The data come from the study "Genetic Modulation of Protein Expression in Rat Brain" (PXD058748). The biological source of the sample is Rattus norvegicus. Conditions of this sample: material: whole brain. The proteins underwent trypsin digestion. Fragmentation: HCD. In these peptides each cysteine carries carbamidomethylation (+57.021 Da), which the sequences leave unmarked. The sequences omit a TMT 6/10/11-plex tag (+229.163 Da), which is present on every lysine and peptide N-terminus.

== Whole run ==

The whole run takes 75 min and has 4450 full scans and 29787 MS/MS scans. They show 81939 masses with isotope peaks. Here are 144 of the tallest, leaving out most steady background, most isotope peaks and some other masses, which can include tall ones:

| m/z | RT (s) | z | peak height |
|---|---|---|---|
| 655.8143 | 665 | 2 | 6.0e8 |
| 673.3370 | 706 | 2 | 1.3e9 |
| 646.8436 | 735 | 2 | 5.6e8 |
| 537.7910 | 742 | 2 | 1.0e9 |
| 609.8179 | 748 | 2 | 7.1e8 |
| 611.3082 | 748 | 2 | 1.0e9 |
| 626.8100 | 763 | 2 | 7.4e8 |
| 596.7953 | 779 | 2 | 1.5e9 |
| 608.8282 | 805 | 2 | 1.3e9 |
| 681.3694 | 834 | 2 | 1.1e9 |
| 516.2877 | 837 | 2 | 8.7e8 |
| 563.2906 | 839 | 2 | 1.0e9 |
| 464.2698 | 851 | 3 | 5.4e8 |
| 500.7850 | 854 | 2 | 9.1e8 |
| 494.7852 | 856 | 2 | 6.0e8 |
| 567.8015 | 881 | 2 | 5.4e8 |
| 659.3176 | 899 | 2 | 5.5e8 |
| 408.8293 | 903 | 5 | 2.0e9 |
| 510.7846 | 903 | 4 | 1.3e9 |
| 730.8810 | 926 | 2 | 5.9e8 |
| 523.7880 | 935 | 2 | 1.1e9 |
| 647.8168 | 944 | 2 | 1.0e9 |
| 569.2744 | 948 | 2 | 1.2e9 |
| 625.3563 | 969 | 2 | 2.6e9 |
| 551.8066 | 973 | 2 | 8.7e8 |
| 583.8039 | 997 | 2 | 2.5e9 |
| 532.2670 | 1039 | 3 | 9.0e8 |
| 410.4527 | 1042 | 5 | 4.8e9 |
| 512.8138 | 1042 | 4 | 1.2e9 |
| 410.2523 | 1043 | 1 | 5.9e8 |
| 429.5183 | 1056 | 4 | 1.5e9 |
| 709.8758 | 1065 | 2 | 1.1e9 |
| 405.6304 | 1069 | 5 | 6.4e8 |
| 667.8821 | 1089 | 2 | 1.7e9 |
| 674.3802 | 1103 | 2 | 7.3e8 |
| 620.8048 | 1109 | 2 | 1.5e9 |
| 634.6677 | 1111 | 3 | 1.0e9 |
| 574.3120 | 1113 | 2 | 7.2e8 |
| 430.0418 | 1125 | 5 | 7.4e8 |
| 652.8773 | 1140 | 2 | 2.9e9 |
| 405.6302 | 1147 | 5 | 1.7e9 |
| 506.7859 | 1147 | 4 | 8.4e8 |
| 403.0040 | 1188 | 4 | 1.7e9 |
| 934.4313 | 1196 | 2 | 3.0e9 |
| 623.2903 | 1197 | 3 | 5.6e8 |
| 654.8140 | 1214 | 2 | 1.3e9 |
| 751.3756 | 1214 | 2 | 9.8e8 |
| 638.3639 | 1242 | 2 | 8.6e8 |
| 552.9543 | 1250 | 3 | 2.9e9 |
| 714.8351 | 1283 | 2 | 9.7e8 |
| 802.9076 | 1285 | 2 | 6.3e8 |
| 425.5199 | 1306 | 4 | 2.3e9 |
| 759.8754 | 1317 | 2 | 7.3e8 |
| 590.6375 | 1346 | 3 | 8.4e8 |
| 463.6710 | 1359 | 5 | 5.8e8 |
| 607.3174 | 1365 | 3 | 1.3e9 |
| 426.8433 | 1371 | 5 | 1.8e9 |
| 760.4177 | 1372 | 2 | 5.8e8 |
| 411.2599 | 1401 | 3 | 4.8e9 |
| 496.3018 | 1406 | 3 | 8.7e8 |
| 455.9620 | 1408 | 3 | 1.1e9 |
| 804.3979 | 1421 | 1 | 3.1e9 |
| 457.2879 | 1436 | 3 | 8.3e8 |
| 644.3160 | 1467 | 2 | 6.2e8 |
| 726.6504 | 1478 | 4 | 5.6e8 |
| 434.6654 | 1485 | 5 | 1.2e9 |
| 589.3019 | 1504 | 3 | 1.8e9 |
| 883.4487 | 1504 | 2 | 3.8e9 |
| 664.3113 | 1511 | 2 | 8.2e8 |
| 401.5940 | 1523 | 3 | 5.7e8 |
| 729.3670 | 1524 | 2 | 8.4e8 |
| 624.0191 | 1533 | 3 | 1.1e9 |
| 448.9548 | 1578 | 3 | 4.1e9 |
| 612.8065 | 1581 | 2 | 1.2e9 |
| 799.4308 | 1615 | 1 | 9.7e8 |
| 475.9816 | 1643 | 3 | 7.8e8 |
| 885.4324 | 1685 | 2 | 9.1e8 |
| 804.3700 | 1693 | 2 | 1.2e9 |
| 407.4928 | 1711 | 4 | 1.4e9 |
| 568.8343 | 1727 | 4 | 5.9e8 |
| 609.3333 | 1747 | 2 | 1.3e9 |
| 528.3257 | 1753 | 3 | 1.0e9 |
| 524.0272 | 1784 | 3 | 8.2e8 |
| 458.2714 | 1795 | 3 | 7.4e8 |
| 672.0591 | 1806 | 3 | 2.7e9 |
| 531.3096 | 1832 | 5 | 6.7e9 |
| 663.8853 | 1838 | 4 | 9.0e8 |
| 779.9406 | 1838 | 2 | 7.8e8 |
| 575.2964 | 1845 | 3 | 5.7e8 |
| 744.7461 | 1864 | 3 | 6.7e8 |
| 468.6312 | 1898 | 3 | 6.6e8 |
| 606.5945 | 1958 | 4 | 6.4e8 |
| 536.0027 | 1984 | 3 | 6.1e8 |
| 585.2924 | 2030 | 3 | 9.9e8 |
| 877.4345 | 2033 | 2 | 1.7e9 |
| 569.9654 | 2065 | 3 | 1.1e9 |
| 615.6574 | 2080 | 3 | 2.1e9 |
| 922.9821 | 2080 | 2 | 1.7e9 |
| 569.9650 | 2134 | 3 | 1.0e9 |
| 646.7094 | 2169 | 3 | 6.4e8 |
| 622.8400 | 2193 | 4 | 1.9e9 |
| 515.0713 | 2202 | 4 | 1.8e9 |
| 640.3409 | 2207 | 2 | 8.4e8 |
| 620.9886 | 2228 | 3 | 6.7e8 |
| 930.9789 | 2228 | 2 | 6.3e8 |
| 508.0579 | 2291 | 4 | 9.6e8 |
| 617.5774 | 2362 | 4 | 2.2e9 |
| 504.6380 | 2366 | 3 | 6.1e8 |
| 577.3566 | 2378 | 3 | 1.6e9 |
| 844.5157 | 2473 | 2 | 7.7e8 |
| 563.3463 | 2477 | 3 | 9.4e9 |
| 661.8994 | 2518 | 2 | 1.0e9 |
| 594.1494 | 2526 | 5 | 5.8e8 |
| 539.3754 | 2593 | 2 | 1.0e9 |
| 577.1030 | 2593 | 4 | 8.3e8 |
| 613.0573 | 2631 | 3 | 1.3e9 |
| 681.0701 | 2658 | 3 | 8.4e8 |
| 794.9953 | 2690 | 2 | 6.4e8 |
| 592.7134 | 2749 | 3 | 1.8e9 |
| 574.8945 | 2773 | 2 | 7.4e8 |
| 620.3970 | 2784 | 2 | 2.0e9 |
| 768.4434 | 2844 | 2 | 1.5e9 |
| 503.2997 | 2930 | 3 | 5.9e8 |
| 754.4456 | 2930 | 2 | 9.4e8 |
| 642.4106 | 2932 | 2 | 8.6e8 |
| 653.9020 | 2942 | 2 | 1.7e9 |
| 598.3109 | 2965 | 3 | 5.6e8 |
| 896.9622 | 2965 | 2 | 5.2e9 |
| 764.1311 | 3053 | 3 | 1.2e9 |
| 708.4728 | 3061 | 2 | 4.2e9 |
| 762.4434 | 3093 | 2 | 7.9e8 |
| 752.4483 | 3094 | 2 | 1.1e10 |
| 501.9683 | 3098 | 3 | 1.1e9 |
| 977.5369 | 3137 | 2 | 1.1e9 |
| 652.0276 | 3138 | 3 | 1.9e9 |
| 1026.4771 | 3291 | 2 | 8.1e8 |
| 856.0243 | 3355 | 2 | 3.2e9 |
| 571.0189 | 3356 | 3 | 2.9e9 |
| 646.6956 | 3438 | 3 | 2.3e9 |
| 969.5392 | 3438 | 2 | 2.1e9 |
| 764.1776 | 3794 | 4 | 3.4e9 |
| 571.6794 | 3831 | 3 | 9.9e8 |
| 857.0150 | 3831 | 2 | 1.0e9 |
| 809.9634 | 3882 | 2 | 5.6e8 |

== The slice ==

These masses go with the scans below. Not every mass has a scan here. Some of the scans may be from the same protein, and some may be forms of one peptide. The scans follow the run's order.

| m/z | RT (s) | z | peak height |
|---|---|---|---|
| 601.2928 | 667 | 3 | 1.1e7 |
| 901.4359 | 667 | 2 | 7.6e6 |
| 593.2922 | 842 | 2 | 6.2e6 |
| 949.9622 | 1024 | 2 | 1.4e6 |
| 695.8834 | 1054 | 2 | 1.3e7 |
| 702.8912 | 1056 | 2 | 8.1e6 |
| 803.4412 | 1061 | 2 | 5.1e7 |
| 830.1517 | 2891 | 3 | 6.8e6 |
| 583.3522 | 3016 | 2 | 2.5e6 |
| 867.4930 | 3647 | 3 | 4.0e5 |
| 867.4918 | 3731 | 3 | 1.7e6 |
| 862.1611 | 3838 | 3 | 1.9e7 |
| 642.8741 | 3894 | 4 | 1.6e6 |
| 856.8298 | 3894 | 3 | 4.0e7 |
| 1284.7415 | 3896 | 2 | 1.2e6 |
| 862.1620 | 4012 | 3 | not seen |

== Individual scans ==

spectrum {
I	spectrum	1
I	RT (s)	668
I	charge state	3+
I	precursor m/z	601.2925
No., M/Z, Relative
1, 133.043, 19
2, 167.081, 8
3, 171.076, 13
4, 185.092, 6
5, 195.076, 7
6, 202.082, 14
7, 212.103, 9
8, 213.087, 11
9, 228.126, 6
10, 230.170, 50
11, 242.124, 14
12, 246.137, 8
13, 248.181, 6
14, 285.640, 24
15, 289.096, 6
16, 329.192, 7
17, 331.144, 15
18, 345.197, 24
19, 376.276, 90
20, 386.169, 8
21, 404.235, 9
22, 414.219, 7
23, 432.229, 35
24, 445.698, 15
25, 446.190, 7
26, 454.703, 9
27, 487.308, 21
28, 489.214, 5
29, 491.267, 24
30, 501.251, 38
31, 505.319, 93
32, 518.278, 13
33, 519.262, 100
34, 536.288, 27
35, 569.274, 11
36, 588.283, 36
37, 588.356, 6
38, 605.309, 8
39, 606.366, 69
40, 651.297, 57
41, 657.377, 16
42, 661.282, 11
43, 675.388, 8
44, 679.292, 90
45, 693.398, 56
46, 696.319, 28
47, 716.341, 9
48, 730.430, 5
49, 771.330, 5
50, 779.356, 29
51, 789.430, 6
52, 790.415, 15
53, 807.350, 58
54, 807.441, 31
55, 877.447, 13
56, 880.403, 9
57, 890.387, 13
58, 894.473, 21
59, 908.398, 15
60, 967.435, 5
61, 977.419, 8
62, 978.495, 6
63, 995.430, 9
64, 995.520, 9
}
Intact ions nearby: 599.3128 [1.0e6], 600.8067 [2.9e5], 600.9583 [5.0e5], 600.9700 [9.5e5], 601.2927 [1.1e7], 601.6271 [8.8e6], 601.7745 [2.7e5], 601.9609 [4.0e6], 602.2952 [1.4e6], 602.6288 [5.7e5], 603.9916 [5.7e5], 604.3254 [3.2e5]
Peak identities:
376.276,y1 +K
505.319,y2 +E
606.366,y3 +T
693.398,y4 +S
807.441,y5 +N
894.473,y6 +S
995.520,y7 +T
345.197,b1 +D
432.229,b2 +S
519.262,b3 +S
679.292,b4 +C
807.350,b5 +Q
908.398,b6 +T
995.430,b7 +S
487.308,y2-H2O
588.356,y3-H2O
675.388,y4-H2O
789.430,y5-H2O
790.415,y5-NH3
877.447,y6-NH3
978.495,y7-NH3
414.219,b2-H2O
501.251,b3-H2O
661.282,b4-H2O
890.387,b6-H2O
977.419,b7-H2O
404.235,a2
491.267,a3
651.297,a4
779.356,a5
880.403,a6
967.435,a7
202.082,int. SN
289.096,int. CQ
133.043,immonium C(cam)
230.170,tag ion
Matches: {"DSSCQTSNSTEK": 0.99}
Source protein: Breast carcinoma-amplified sequence 1 homolog (Bcas1, Q3ZB98)

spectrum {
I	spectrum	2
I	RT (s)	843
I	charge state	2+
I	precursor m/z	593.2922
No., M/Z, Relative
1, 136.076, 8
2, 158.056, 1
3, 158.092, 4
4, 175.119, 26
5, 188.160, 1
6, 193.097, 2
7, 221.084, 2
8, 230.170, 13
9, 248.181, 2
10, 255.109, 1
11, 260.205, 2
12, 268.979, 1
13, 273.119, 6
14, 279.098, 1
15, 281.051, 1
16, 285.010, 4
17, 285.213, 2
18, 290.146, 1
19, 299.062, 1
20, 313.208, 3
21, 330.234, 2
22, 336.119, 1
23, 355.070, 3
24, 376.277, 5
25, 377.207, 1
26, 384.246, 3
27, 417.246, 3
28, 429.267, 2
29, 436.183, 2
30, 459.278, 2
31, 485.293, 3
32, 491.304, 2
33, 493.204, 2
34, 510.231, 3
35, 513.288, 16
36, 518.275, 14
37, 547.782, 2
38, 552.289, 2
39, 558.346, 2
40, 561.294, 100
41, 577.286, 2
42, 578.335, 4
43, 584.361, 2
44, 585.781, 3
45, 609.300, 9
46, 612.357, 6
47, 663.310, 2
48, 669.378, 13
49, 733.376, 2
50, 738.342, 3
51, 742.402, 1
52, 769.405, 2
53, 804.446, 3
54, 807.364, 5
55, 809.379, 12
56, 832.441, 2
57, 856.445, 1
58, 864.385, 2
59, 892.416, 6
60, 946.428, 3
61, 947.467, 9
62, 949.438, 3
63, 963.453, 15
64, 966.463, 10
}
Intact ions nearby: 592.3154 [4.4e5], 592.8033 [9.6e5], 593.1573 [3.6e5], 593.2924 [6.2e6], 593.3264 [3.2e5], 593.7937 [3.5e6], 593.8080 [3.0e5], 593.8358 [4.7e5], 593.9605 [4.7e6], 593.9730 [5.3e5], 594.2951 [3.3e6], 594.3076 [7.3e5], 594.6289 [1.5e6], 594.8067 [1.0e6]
Peak identities:
175.119,y1 +R
290.146,y2 +D
510.231,y4 +GY
609.300,y5 +V
738.342,y6 +E
809.379,y7 +A
377.207,b1 +M[+15.9949]
577.286,b3 +AE
733.376,b5 +VG
158.092,y1-NH3
273.119,y2-NH3
436.183,y3-NH3
493.204,y4-NH3
384.246,b2-CH4SO
513.288,b3-CH4SO
612.357,b4-CH4SO
669.378,b5-CH4SO
832.441,b6-CH4SO
947.467,b7-CH4SO
561.294,p-CH4SO^2
336.119,int. GYD
136.076,immonium Y
230.170,tag ion
Matches: {"M[+15.9949]AEVGYDR": 0.99}
Source protein: cGMP-dependent 3',5'-cyclic phosphodiesterase (Pde2a, Q01062)

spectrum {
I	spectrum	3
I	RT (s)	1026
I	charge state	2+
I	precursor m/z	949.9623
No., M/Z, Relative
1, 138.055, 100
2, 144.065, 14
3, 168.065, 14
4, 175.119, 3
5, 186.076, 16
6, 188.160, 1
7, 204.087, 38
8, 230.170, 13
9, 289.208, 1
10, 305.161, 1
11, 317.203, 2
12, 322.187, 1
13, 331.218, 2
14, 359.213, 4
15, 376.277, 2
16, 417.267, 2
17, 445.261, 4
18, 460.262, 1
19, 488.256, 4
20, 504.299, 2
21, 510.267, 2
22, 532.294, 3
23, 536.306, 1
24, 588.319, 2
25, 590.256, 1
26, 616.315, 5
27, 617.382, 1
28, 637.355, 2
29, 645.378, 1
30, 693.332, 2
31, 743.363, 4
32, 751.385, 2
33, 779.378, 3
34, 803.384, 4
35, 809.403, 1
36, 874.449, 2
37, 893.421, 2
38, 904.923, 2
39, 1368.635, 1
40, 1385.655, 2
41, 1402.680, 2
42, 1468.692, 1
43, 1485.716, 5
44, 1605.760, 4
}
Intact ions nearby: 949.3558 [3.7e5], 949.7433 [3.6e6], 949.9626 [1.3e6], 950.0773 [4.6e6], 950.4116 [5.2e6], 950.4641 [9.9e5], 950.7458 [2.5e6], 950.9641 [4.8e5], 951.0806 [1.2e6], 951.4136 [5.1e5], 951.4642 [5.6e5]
Peak identities:
376.277,y1 +K
536.306,y2 +C
637.355,y3 +T
809.403,y5 +GD
317.203,b1 +S
445.261,b2 +Q
532.294,b3 +S
645.378,b4 +I
874.449,b6 +ND
289.208,a1
417.267,a2
504.299,a3
617.382,a4
230.170,tag ion
Matches: {"SQSINDSEGDTCK": 0.90}
Source protein: Voltage-gated inwardly rectifying potassium channel KCNH7 (Kcnh7, O54852)

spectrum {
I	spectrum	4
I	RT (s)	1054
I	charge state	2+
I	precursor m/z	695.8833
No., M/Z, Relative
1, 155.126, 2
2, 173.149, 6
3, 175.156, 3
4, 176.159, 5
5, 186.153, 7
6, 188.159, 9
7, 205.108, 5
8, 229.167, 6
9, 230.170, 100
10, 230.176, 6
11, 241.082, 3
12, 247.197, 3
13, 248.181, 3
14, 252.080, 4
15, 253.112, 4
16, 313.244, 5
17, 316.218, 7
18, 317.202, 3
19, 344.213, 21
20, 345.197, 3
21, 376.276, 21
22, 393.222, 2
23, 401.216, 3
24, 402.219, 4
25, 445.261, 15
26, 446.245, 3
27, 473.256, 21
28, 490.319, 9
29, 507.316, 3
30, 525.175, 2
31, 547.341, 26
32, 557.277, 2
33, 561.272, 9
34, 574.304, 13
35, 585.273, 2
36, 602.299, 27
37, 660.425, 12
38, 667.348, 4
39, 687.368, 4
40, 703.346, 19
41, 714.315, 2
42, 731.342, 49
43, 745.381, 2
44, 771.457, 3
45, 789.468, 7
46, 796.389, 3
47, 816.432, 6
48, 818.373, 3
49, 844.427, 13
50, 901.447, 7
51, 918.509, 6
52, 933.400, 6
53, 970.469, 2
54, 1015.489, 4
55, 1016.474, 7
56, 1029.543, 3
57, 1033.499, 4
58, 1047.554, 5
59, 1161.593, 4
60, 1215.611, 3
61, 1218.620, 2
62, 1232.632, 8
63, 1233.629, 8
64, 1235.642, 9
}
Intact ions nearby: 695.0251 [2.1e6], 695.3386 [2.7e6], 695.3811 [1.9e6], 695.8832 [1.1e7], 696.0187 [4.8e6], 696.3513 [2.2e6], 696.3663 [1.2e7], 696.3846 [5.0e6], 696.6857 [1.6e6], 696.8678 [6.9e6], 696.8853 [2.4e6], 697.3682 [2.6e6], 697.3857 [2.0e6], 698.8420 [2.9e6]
Peak identities:
376.276,y1 +K
490.319,y2 +N
547.341,y3 +G
660.425,y4 +I
789.468,y5 +E
918.509,y6 +E
1047.554,y7 +E
344.213,b1 +N
473.256,b2 +E
602.299,b3 +E
731.342,b4 +E
844.427,b5 +I
901.447,b6 +G
1015.489,b7 +N
771.457,y5-H2O
1029.543,y7-H2O
585.273,b3-NH3
714.315,b4-NH3
316.218,a1
445.261,a2
574.304,a3
703.346,a4
816.432,a5
687.368,p-NH3^2
230.170,tag ion
Matches: {"NEEEIGNK": 0.99}
Source protein: RUN and FYVE domain containing 2 (Rufy2, A0A0G2K4D6)

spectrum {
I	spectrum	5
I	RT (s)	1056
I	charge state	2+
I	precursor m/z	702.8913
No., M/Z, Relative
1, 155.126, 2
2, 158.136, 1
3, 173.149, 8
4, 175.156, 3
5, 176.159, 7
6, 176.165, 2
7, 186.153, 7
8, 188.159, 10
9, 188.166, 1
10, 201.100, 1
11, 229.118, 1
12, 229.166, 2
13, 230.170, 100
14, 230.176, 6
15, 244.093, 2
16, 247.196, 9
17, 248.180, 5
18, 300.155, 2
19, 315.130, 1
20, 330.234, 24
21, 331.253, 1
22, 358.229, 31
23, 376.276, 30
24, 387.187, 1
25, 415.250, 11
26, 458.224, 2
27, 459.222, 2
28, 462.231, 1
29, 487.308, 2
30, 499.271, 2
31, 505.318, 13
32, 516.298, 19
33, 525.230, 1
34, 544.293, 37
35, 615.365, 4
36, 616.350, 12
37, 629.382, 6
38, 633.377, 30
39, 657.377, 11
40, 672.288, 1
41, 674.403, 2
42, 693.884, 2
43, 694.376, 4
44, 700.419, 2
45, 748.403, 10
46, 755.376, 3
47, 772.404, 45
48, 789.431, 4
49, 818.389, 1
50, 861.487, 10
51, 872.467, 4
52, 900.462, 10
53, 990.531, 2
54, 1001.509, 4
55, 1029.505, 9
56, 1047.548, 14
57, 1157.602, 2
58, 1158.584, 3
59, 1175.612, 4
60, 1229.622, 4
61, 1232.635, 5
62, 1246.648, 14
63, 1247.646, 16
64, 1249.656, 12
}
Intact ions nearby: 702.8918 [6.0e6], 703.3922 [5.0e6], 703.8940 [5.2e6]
Peak identities:
376.276,y1 +K
505.318,y2 +E
633.377,y3 +Q
748.403,y4 +D
861.487,y5 +L
990.531,y6 +E
1047.548,y7 +G
358.229,b1 +Q
415.250,b2 +G
544.293,b3 +E
657.377,b4 +L
772.404,b5 +D
900.462,b6 +Q
1029.505,b7 +E
487.308,y2-H2O
615.365,y3-H2O
616.350,y3-NH3
755.376,b5-NH3
330.234,a1
516.298,a3
629.382,a4
872.467,a6
1001.509,a7
693.884,p-H2O^2
694.376,p-NH3^2
229.118,int. LD
244.093,int. DQ
300.155,int. GEL
230.170,tag ion
Matches: {"QGELDQEK": 0.99}
Source protein: RAB, member of RAS oncogene family like 2 (Rabl2, A0A0G2QC52)

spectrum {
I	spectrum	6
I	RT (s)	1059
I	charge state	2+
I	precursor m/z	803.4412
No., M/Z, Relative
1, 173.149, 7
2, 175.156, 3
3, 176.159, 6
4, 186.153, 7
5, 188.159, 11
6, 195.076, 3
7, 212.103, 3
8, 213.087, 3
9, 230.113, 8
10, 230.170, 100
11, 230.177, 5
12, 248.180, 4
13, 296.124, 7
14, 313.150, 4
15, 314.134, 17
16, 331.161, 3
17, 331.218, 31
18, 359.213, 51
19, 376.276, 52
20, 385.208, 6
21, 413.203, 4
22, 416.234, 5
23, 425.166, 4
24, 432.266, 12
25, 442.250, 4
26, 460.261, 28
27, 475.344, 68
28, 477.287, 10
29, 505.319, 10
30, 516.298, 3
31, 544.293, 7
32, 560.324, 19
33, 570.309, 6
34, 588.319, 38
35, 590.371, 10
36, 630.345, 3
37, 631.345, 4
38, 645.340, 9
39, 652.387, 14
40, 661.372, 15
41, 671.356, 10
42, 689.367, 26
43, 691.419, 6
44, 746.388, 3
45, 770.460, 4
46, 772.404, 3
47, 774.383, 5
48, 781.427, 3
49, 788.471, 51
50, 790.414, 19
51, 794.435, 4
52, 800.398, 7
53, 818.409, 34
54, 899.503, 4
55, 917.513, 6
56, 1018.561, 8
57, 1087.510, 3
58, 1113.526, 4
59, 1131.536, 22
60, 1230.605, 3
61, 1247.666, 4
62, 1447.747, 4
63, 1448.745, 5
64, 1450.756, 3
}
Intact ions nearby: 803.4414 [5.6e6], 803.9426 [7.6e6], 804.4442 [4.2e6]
Peak identities:
376.276,y1 +K
475.344,y2 +V
590.371,y3 +D
691.419,y4 +T
788.471,y5 +P
917.513,y6 +E
1018.561,y7 +T
1247.666,y9 +TQ
359.213,b1 +E
460.261,b2 +T
588.319,b3 +Q
689.367,b4 +T
818.409,b5 +E
1131.536,b8 +PTD
1230.605,b9 +V
770.460,y5-H2O
899.503,y6-H2O
442.250,b2-H2O
570.309,b3-H2O
671.356,b4-H2O
800.398,b5-H2O
1113.526,b8-H2O
331.218,a1
432.266,a2
560.324,a3
661.372,a4
790.414,a5
794.435,p-H2O^2
212.103,int. TQ-H2O
230.113,int. TQ
296.124,int. PTD-H2O
313.150,int. TQT-H2O
314.134,int. PTD
331.161,int. TQT
413.203,int. PTDV
230.170,tag ion
Matches: {"ETQTEPTDVK": 0.99}
Source protein: Breast carcinoma-amplified sequence 1 homolog (Bcas1, Q3ZB98)

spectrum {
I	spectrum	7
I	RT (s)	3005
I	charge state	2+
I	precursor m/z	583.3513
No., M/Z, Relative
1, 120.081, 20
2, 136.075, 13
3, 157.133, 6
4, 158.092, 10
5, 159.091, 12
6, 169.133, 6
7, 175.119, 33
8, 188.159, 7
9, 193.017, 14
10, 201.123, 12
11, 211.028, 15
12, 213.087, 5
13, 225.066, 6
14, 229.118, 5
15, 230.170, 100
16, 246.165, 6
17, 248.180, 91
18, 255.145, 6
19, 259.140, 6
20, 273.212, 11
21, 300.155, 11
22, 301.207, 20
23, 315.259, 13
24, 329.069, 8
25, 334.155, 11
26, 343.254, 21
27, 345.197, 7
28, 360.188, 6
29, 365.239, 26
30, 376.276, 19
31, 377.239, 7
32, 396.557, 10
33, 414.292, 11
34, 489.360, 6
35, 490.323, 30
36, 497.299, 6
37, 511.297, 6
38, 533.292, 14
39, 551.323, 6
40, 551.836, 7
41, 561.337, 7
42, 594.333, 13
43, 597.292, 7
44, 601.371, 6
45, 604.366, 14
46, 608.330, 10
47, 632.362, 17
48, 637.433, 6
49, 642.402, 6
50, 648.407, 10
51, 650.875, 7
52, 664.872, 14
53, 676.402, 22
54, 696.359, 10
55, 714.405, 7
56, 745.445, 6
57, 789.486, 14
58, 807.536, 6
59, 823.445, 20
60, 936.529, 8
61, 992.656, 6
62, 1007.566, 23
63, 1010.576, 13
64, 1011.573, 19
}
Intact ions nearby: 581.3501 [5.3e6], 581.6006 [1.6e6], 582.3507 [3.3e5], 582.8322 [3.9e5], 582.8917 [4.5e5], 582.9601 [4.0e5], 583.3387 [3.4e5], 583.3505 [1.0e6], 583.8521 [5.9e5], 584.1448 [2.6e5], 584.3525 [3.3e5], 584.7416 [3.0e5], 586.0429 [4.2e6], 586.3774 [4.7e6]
Peak identities:
175.119,y1 +R
823.445,y6
343.254,b1 +I
490.323,b2 +F
676.402,b3 +W
789.486,b4 +L
158.092,y1-NH3
259.140,y2-NH3
360.188,y3-NH3
315.259,a1
648.407,a3
120.081,immonium F
159.091,immonium W
230.170,tag ion
Matches: {"IFWLTTR": 0.95}
Source protein: LLGL scribble cell polarity complex component 2 (Llgl2, A0A8I5Y153)

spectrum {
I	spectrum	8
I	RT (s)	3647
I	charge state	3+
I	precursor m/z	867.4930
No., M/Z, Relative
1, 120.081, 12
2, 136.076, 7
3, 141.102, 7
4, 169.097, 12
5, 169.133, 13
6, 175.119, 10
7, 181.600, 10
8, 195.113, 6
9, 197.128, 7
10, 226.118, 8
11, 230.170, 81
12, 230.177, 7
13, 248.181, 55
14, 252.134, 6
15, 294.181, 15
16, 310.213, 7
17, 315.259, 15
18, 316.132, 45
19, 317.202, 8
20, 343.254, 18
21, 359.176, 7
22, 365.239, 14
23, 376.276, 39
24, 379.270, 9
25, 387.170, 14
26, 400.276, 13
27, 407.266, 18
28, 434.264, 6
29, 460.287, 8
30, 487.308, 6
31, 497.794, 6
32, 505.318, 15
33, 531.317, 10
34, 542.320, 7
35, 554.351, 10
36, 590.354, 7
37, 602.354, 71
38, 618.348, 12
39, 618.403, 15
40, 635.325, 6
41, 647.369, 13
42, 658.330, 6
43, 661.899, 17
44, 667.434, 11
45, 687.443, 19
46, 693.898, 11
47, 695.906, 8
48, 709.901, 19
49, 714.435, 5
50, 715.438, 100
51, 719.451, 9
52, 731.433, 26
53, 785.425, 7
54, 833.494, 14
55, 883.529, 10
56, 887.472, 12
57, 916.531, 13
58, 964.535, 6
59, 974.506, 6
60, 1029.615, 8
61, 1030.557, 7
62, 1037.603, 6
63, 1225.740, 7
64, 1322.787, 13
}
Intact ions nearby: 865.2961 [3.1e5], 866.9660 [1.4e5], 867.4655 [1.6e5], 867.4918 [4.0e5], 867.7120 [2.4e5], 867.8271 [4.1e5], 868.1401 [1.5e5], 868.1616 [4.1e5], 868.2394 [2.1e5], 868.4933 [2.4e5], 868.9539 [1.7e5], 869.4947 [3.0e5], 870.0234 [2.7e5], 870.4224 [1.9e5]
Peak identities:
376.276,y1 +K
505.318,y2 +E
618.403,y3 +L
719.451,y4 +T
833.494,y5 +N
693.898,y10^2
343.254,b1 +I
400.276,b2 +G
531.317,b3 +M
602.354,b4 +A
715.438,b5 +I
883.529,b7 +PA
1030.557,b8 +M[+15.9949]
487.308,y2-H2O
916.531,y6-CH4SO
1029.615,y7-CH4SO
1225.740,y9-CH4SO
1322.787,y10-CH4SO
661.899,y10-CH4SO^2
1037.603,b9-CH4SO
315.259,a1
687.443,a5
294.181,int. PPV
310.213,int. PVI
316.132,int. PAM[+15.9949]
387.170,int. PAM[+15.9949]A
407.266,int. IPPV
230.170,tag ion
Matches: {"IGMAIPAM[+15.9949]AIPPVIM[+15.9949]NTLEK": 0.98}
Source protein: Sideroflexin-3 (Sfxn3, Q9JHY2)

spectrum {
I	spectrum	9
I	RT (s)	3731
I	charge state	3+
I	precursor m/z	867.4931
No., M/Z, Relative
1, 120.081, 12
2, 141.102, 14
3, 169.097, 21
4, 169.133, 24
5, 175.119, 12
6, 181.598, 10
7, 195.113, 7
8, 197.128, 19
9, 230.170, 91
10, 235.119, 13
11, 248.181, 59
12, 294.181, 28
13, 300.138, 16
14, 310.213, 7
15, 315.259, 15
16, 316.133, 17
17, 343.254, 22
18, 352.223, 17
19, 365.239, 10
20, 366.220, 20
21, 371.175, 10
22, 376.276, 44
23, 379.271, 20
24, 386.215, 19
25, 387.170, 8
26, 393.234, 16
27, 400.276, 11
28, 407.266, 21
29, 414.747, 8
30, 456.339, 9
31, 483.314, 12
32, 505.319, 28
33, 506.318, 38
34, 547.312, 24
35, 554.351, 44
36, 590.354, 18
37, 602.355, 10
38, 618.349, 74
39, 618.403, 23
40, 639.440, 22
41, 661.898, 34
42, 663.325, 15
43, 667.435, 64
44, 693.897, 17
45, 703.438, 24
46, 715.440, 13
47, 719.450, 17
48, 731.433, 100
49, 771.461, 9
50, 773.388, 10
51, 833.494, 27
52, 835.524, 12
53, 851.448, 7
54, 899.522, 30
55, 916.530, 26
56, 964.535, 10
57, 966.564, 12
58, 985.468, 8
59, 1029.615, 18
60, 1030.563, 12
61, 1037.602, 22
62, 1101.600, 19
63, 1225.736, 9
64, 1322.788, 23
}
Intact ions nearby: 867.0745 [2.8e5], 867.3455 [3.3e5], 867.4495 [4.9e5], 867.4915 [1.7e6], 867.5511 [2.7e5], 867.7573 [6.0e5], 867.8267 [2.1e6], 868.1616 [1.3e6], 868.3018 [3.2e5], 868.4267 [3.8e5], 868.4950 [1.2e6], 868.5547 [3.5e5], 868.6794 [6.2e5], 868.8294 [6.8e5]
Same precursor as scan 8. A modification may sit on another residue here, which would move the fragments between the two sites. Recurring here: scan 8's b2, b8, y1, y2, y3, y4, y5 and y10^2.
Peak identities:
376.276,y1 +K
505.319,y2 +E
618.403,y3 +L
719.450,y4 +T
833.494,y5 +N
693.897,y10^2
343.254,b1 +I
400.276,b2 +G
547.312,b3 +M[+15.9949]
618.349,b4 +A
731.433,b5 +I
899.522,b7 +PA
1030.563,b8 +M
1101.600,b9 +A
916.530,y6-CH4SO
1029.615,y7-CH4SO
1225.736,y9-CH4SO
1322.788,y10-CH4SO
661.898,y10-CH4SO^2
483.314,b3-CH4SO
554.351,b4-CH4SO
667.435,b5-CH4SO
835.524,b7-CH4SO
966.564,b8-CH4SO
1037.602,b9-CH4SO
315.259,a1
590.354,a4
703.438,a5
294.181,int. PPV
300.138,int. PAM
310.213,int. PVI
371.175,int. PAMA
407.266,int. IPPV
230.170,tag ion
Matches: {"IGM[+15.9949]AIPAMAIPPVIM[+15.9949]NTLEK": 0.98}
Source protein: Sideroflexin-3 (Sfxn3, Q9JHY2)

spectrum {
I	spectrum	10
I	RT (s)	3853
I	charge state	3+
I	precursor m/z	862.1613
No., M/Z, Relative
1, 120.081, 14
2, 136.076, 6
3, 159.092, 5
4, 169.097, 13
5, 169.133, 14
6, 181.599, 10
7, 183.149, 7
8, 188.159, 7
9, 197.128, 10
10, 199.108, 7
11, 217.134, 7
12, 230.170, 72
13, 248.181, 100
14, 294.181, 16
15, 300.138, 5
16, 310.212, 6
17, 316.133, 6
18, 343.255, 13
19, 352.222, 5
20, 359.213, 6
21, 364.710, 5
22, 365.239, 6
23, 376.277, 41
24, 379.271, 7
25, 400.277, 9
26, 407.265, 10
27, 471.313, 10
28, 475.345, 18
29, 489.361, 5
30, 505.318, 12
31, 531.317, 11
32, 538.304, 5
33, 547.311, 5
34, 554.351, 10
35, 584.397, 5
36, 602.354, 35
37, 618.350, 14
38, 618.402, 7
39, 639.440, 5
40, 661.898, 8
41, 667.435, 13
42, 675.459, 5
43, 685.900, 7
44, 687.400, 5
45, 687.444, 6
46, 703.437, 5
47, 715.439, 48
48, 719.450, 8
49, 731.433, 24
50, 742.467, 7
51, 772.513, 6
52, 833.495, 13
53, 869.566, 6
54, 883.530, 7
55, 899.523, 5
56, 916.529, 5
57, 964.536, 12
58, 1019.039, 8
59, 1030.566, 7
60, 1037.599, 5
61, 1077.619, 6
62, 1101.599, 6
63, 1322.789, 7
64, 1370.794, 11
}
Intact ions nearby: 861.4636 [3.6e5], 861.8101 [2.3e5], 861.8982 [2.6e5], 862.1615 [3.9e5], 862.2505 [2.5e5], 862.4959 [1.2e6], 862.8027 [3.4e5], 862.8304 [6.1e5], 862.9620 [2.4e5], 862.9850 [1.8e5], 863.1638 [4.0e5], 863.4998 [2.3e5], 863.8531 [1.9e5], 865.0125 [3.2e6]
Compared with scan 8, this peptide measures about 16.00 Da lighter. Recurring here: scan 8's b5, b7, b8, y1, y2, y3, y4 and y5. Moved by the same mass, divided by the ion's charge: that scan's y10^2 to 685.900.
Peak identities:
376.277,y1 +K
505.318,y2 +E
618.402,y3 +L
719.450,y4 +T
833.495,y5 +N
964.536,y6 +M
1077.619,y7 +I
1370.794,y10 +PPV
685.900,y10^2
343.255,b1 +I
400.277,b2 +G
531.317,b3 +M
602.354,b4 +A
715.439,b5 +I
883.530,b7 +PA
1030.566,b8 +M[+15.9949]
1101.599,b9 +A
1037.599,b9-CH4SO
687.444,a5
294.181,int. PPV
310.212,int. PVI
316.133,int. PAM[+15.9949]
407.265,int. IPPV
538.304,int. PPVIM
230.170,tag ion
Matches: {"IGMAIPAM[+15.9949]AIPPVIMNTLEK": 0.90, "IGM[+15.9949]AIPAMAIPPVIMNTLEK": 0.05}
The doubt is over which residue is modified.
Source protein: Sideroflexin-3 (Sfxn3, Q9JHY2)

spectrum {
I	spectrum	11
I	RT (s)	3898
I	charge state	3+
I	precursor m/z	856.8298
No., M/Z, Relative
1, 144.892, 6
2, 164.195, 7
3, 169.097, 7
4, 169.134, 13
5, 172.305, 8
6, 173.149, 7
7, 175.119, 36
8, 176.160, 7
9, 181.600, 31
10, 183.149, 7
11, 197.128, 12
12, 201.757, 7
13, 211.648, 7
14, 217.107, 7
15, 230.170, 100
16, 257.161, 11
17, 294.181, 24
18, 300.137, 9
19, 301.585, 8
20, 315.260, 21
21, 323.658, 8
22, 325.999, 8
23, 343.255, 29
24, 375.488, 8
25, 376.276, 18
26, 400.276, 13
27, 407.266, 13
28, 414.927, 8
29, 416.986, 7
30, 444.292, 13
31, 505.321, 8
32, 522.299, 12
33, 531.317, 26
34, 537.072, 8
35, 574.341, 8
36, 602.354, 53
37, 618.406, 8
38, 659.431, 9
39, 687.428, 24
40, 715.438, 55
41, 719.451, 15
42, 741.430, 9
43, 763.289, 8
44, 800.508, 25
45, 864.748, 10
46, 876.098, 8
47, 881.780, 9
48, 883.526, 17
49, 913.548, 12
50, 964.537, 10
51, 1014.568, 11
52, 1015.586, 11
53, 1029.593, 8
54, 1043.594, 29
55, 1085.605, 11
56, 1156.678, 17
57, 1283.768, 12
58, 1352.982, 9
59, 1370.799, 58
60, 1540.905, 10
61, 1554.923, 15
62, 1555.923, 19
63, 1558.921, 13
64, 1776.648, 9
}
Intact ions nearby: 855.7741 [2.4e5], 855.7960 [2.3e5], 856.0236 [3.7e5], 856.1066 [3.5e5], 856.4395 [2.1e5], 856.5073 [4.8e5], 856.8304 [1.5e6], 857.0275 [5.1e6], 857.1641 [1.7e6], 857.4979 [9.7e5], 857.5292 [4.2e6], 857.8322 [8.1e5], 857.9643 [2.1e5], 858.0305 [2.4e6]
Against scan 10, this peptide measures about 15.99 Da lighter. The peaks in common include scan 10's b5, b7, y1, y2, y3, y4, y6 and y10. Moved by the same mass: that scan's b8 to 1014.568, b9 to 1085.605.
Peak identities:
376.276,y1 +K
505.321,y2 +E
618.406,y3 +L
719.451,y4 +T
964.537,y6 +MN
1370.799,y10
1554.923,y12 +AI
343.255,b1 +I
400.276,b2 +G
531.317,b3 +M
602.354,b4 +A
715.438,b5 +I
883.526,b7 +PA
1014.568,b8 +M
1085.605,b9 +A
315.260,a1
294.181,int. PPV
300.137,int. PAM
407.266,int. IPPV
230.170,tag ion
1555.923,y12 13C
Matches: {"IGMAIPAMAIPPVIMNTLEK": 0.99}
Source protein: Sideroflexin-3 (Sfxn3, Q9JHY2)

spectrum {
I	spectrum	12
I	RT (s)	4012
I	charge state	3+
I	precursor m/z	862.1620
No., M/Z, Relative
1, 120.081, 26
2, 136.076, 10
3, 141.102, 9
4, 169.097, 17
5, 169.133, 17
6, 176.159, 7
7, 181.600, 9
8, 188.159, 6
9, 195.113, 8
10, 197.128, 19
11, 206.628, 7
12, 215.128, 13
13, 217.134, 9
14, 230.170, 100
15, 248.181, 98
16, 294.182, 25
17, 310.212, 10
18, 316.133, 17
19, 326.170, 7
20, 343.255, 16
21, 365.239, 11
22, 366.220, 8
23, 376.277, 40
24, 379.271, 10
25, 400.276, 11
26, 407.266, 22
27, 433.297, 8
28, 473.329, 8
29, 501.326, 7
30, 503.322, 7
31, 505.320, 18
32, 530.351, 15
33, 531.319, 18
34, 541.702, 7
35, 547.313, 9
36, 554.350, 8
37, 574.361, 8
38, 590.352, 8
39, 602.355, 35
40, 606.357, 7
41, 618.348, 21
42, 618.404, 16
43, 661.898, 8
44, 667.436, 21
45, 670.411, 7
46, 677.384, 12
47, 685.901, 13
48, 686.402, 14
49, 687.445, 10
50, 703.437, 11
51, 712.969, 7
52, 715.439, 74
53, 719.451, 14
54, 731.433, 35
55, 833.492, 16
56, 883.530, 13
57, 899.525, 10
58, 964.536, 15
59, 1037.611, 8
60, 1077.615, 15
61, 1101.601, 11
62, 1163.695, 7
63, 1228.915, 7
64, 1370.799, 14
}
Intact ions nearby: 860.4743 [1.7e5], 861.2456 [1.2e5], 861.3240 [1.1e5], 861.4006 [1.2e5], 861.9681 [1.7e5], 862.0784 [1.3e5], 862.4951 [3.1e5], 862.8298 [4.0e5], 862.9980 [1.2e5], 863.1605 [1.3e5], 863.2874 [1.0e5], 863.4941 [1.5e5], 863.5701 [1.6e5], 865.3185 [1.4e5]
Same precursor as scan 10, but 3 min later. Shared peaks include scan 10's y2, y3, y4, y5, y6, y7, y10 and y10^2.
Peak identities:
376.277,y1 +K
505.320,y2 +E
618.404,y3 +L
719.451,y4 +T
833.492,y5 +N
964.536,y6 +M
1077.615,y7 +I
1370.799,y10 +PPV
685.901,y10^2
343.255,b1 +I
400.276,b2 +G
531.319,b3 +M
602.355,b4 +A
715.439,b5 +I
883.530,b7 +PA
1101.601,b9 +M[+15.9949]A
677.384,y10-NH3^2
1037.611,b9-CH4SO
503.322,a3
574.361,a4
687.445,a5
294.182,int. PPV
310.212,int. PVI
316.133,int. PAM[+15.9949]
407.266,int. IPPV
230.170,tag ion
686.402,y10^2 13C
Matches: {"IGMAIPAM[+15.9949]AIPPVIMNTLEK": 0.95}
Source protein: Sideroflexin-3 (Sfxn3, Q9JHY2)

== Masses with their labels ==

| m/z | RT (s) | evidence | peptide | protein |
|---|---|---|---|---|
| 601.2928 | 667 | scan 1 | DSSCQTSNSTEK | Bcas1 |
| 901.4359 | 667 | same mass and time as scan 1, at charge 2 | DSSCQTSNSTEK | Bcas1 |
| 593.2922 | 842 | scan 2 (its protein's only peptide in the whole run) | M[+15.9949]AEVGYDR | Pde2a (rests on one peptide) |
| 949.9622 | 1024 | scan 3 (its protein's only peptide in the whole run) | SQSINDSEGDTCK | Kcnh7 (rests on one peptide) |
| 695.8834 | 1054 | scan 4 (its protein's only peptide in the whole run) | NEEEIGNK | Rufy2 (rests on one peptide) |
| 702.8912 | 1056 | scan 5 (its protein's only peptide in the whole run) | QGELDQEK | Rabl2 (rests on one peptide) |
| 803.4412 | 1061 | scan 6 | ETQTEPTDVK | Bcas1 |
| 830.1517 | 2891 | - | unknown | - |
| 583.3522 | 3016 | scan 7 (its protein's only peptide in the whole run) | IFWLTTR | Llgl2 (rests on one peptide) |
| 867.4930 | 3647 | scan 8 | IGMAIPAM[+15.9949]AIPPVIM[+15.9949]NTLEK | Sfxn3 |
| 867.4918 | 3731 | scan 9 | IGM[+15.9949]AIPAMAIPPVIM[+15.9949]NTLEK | Sfxn3 |
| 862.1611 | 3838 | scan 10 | IGMAIPAM[+15.9949]AIPPVIMNTLEK (site uncertain) | Sfxn3 |
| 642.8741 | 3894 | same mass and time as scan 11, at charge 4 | IGMAIPAMAIPPVIMNTLEK | Sfxn3 |
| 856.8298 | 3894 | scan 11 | IGMAIPAMAIPPVIMNTLEK | Sfxn3 |
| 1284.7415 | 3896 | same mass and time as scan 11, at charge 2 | IGMAIPAMAIPPVIMNTLEK | Sfxn3 |
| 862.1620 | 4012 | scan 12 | IGMAIPAM[+15.9949]AIPPVIMNTLEK | Sfxn3 |

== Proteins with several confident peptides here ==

- Scans 1 and 6: 2 peptides of Breast carcinoma-amplified sequence 1 homolog (Bcas1, Q3ZB98). These scans cover residues 422-431 and 468-479 of its 589 residues.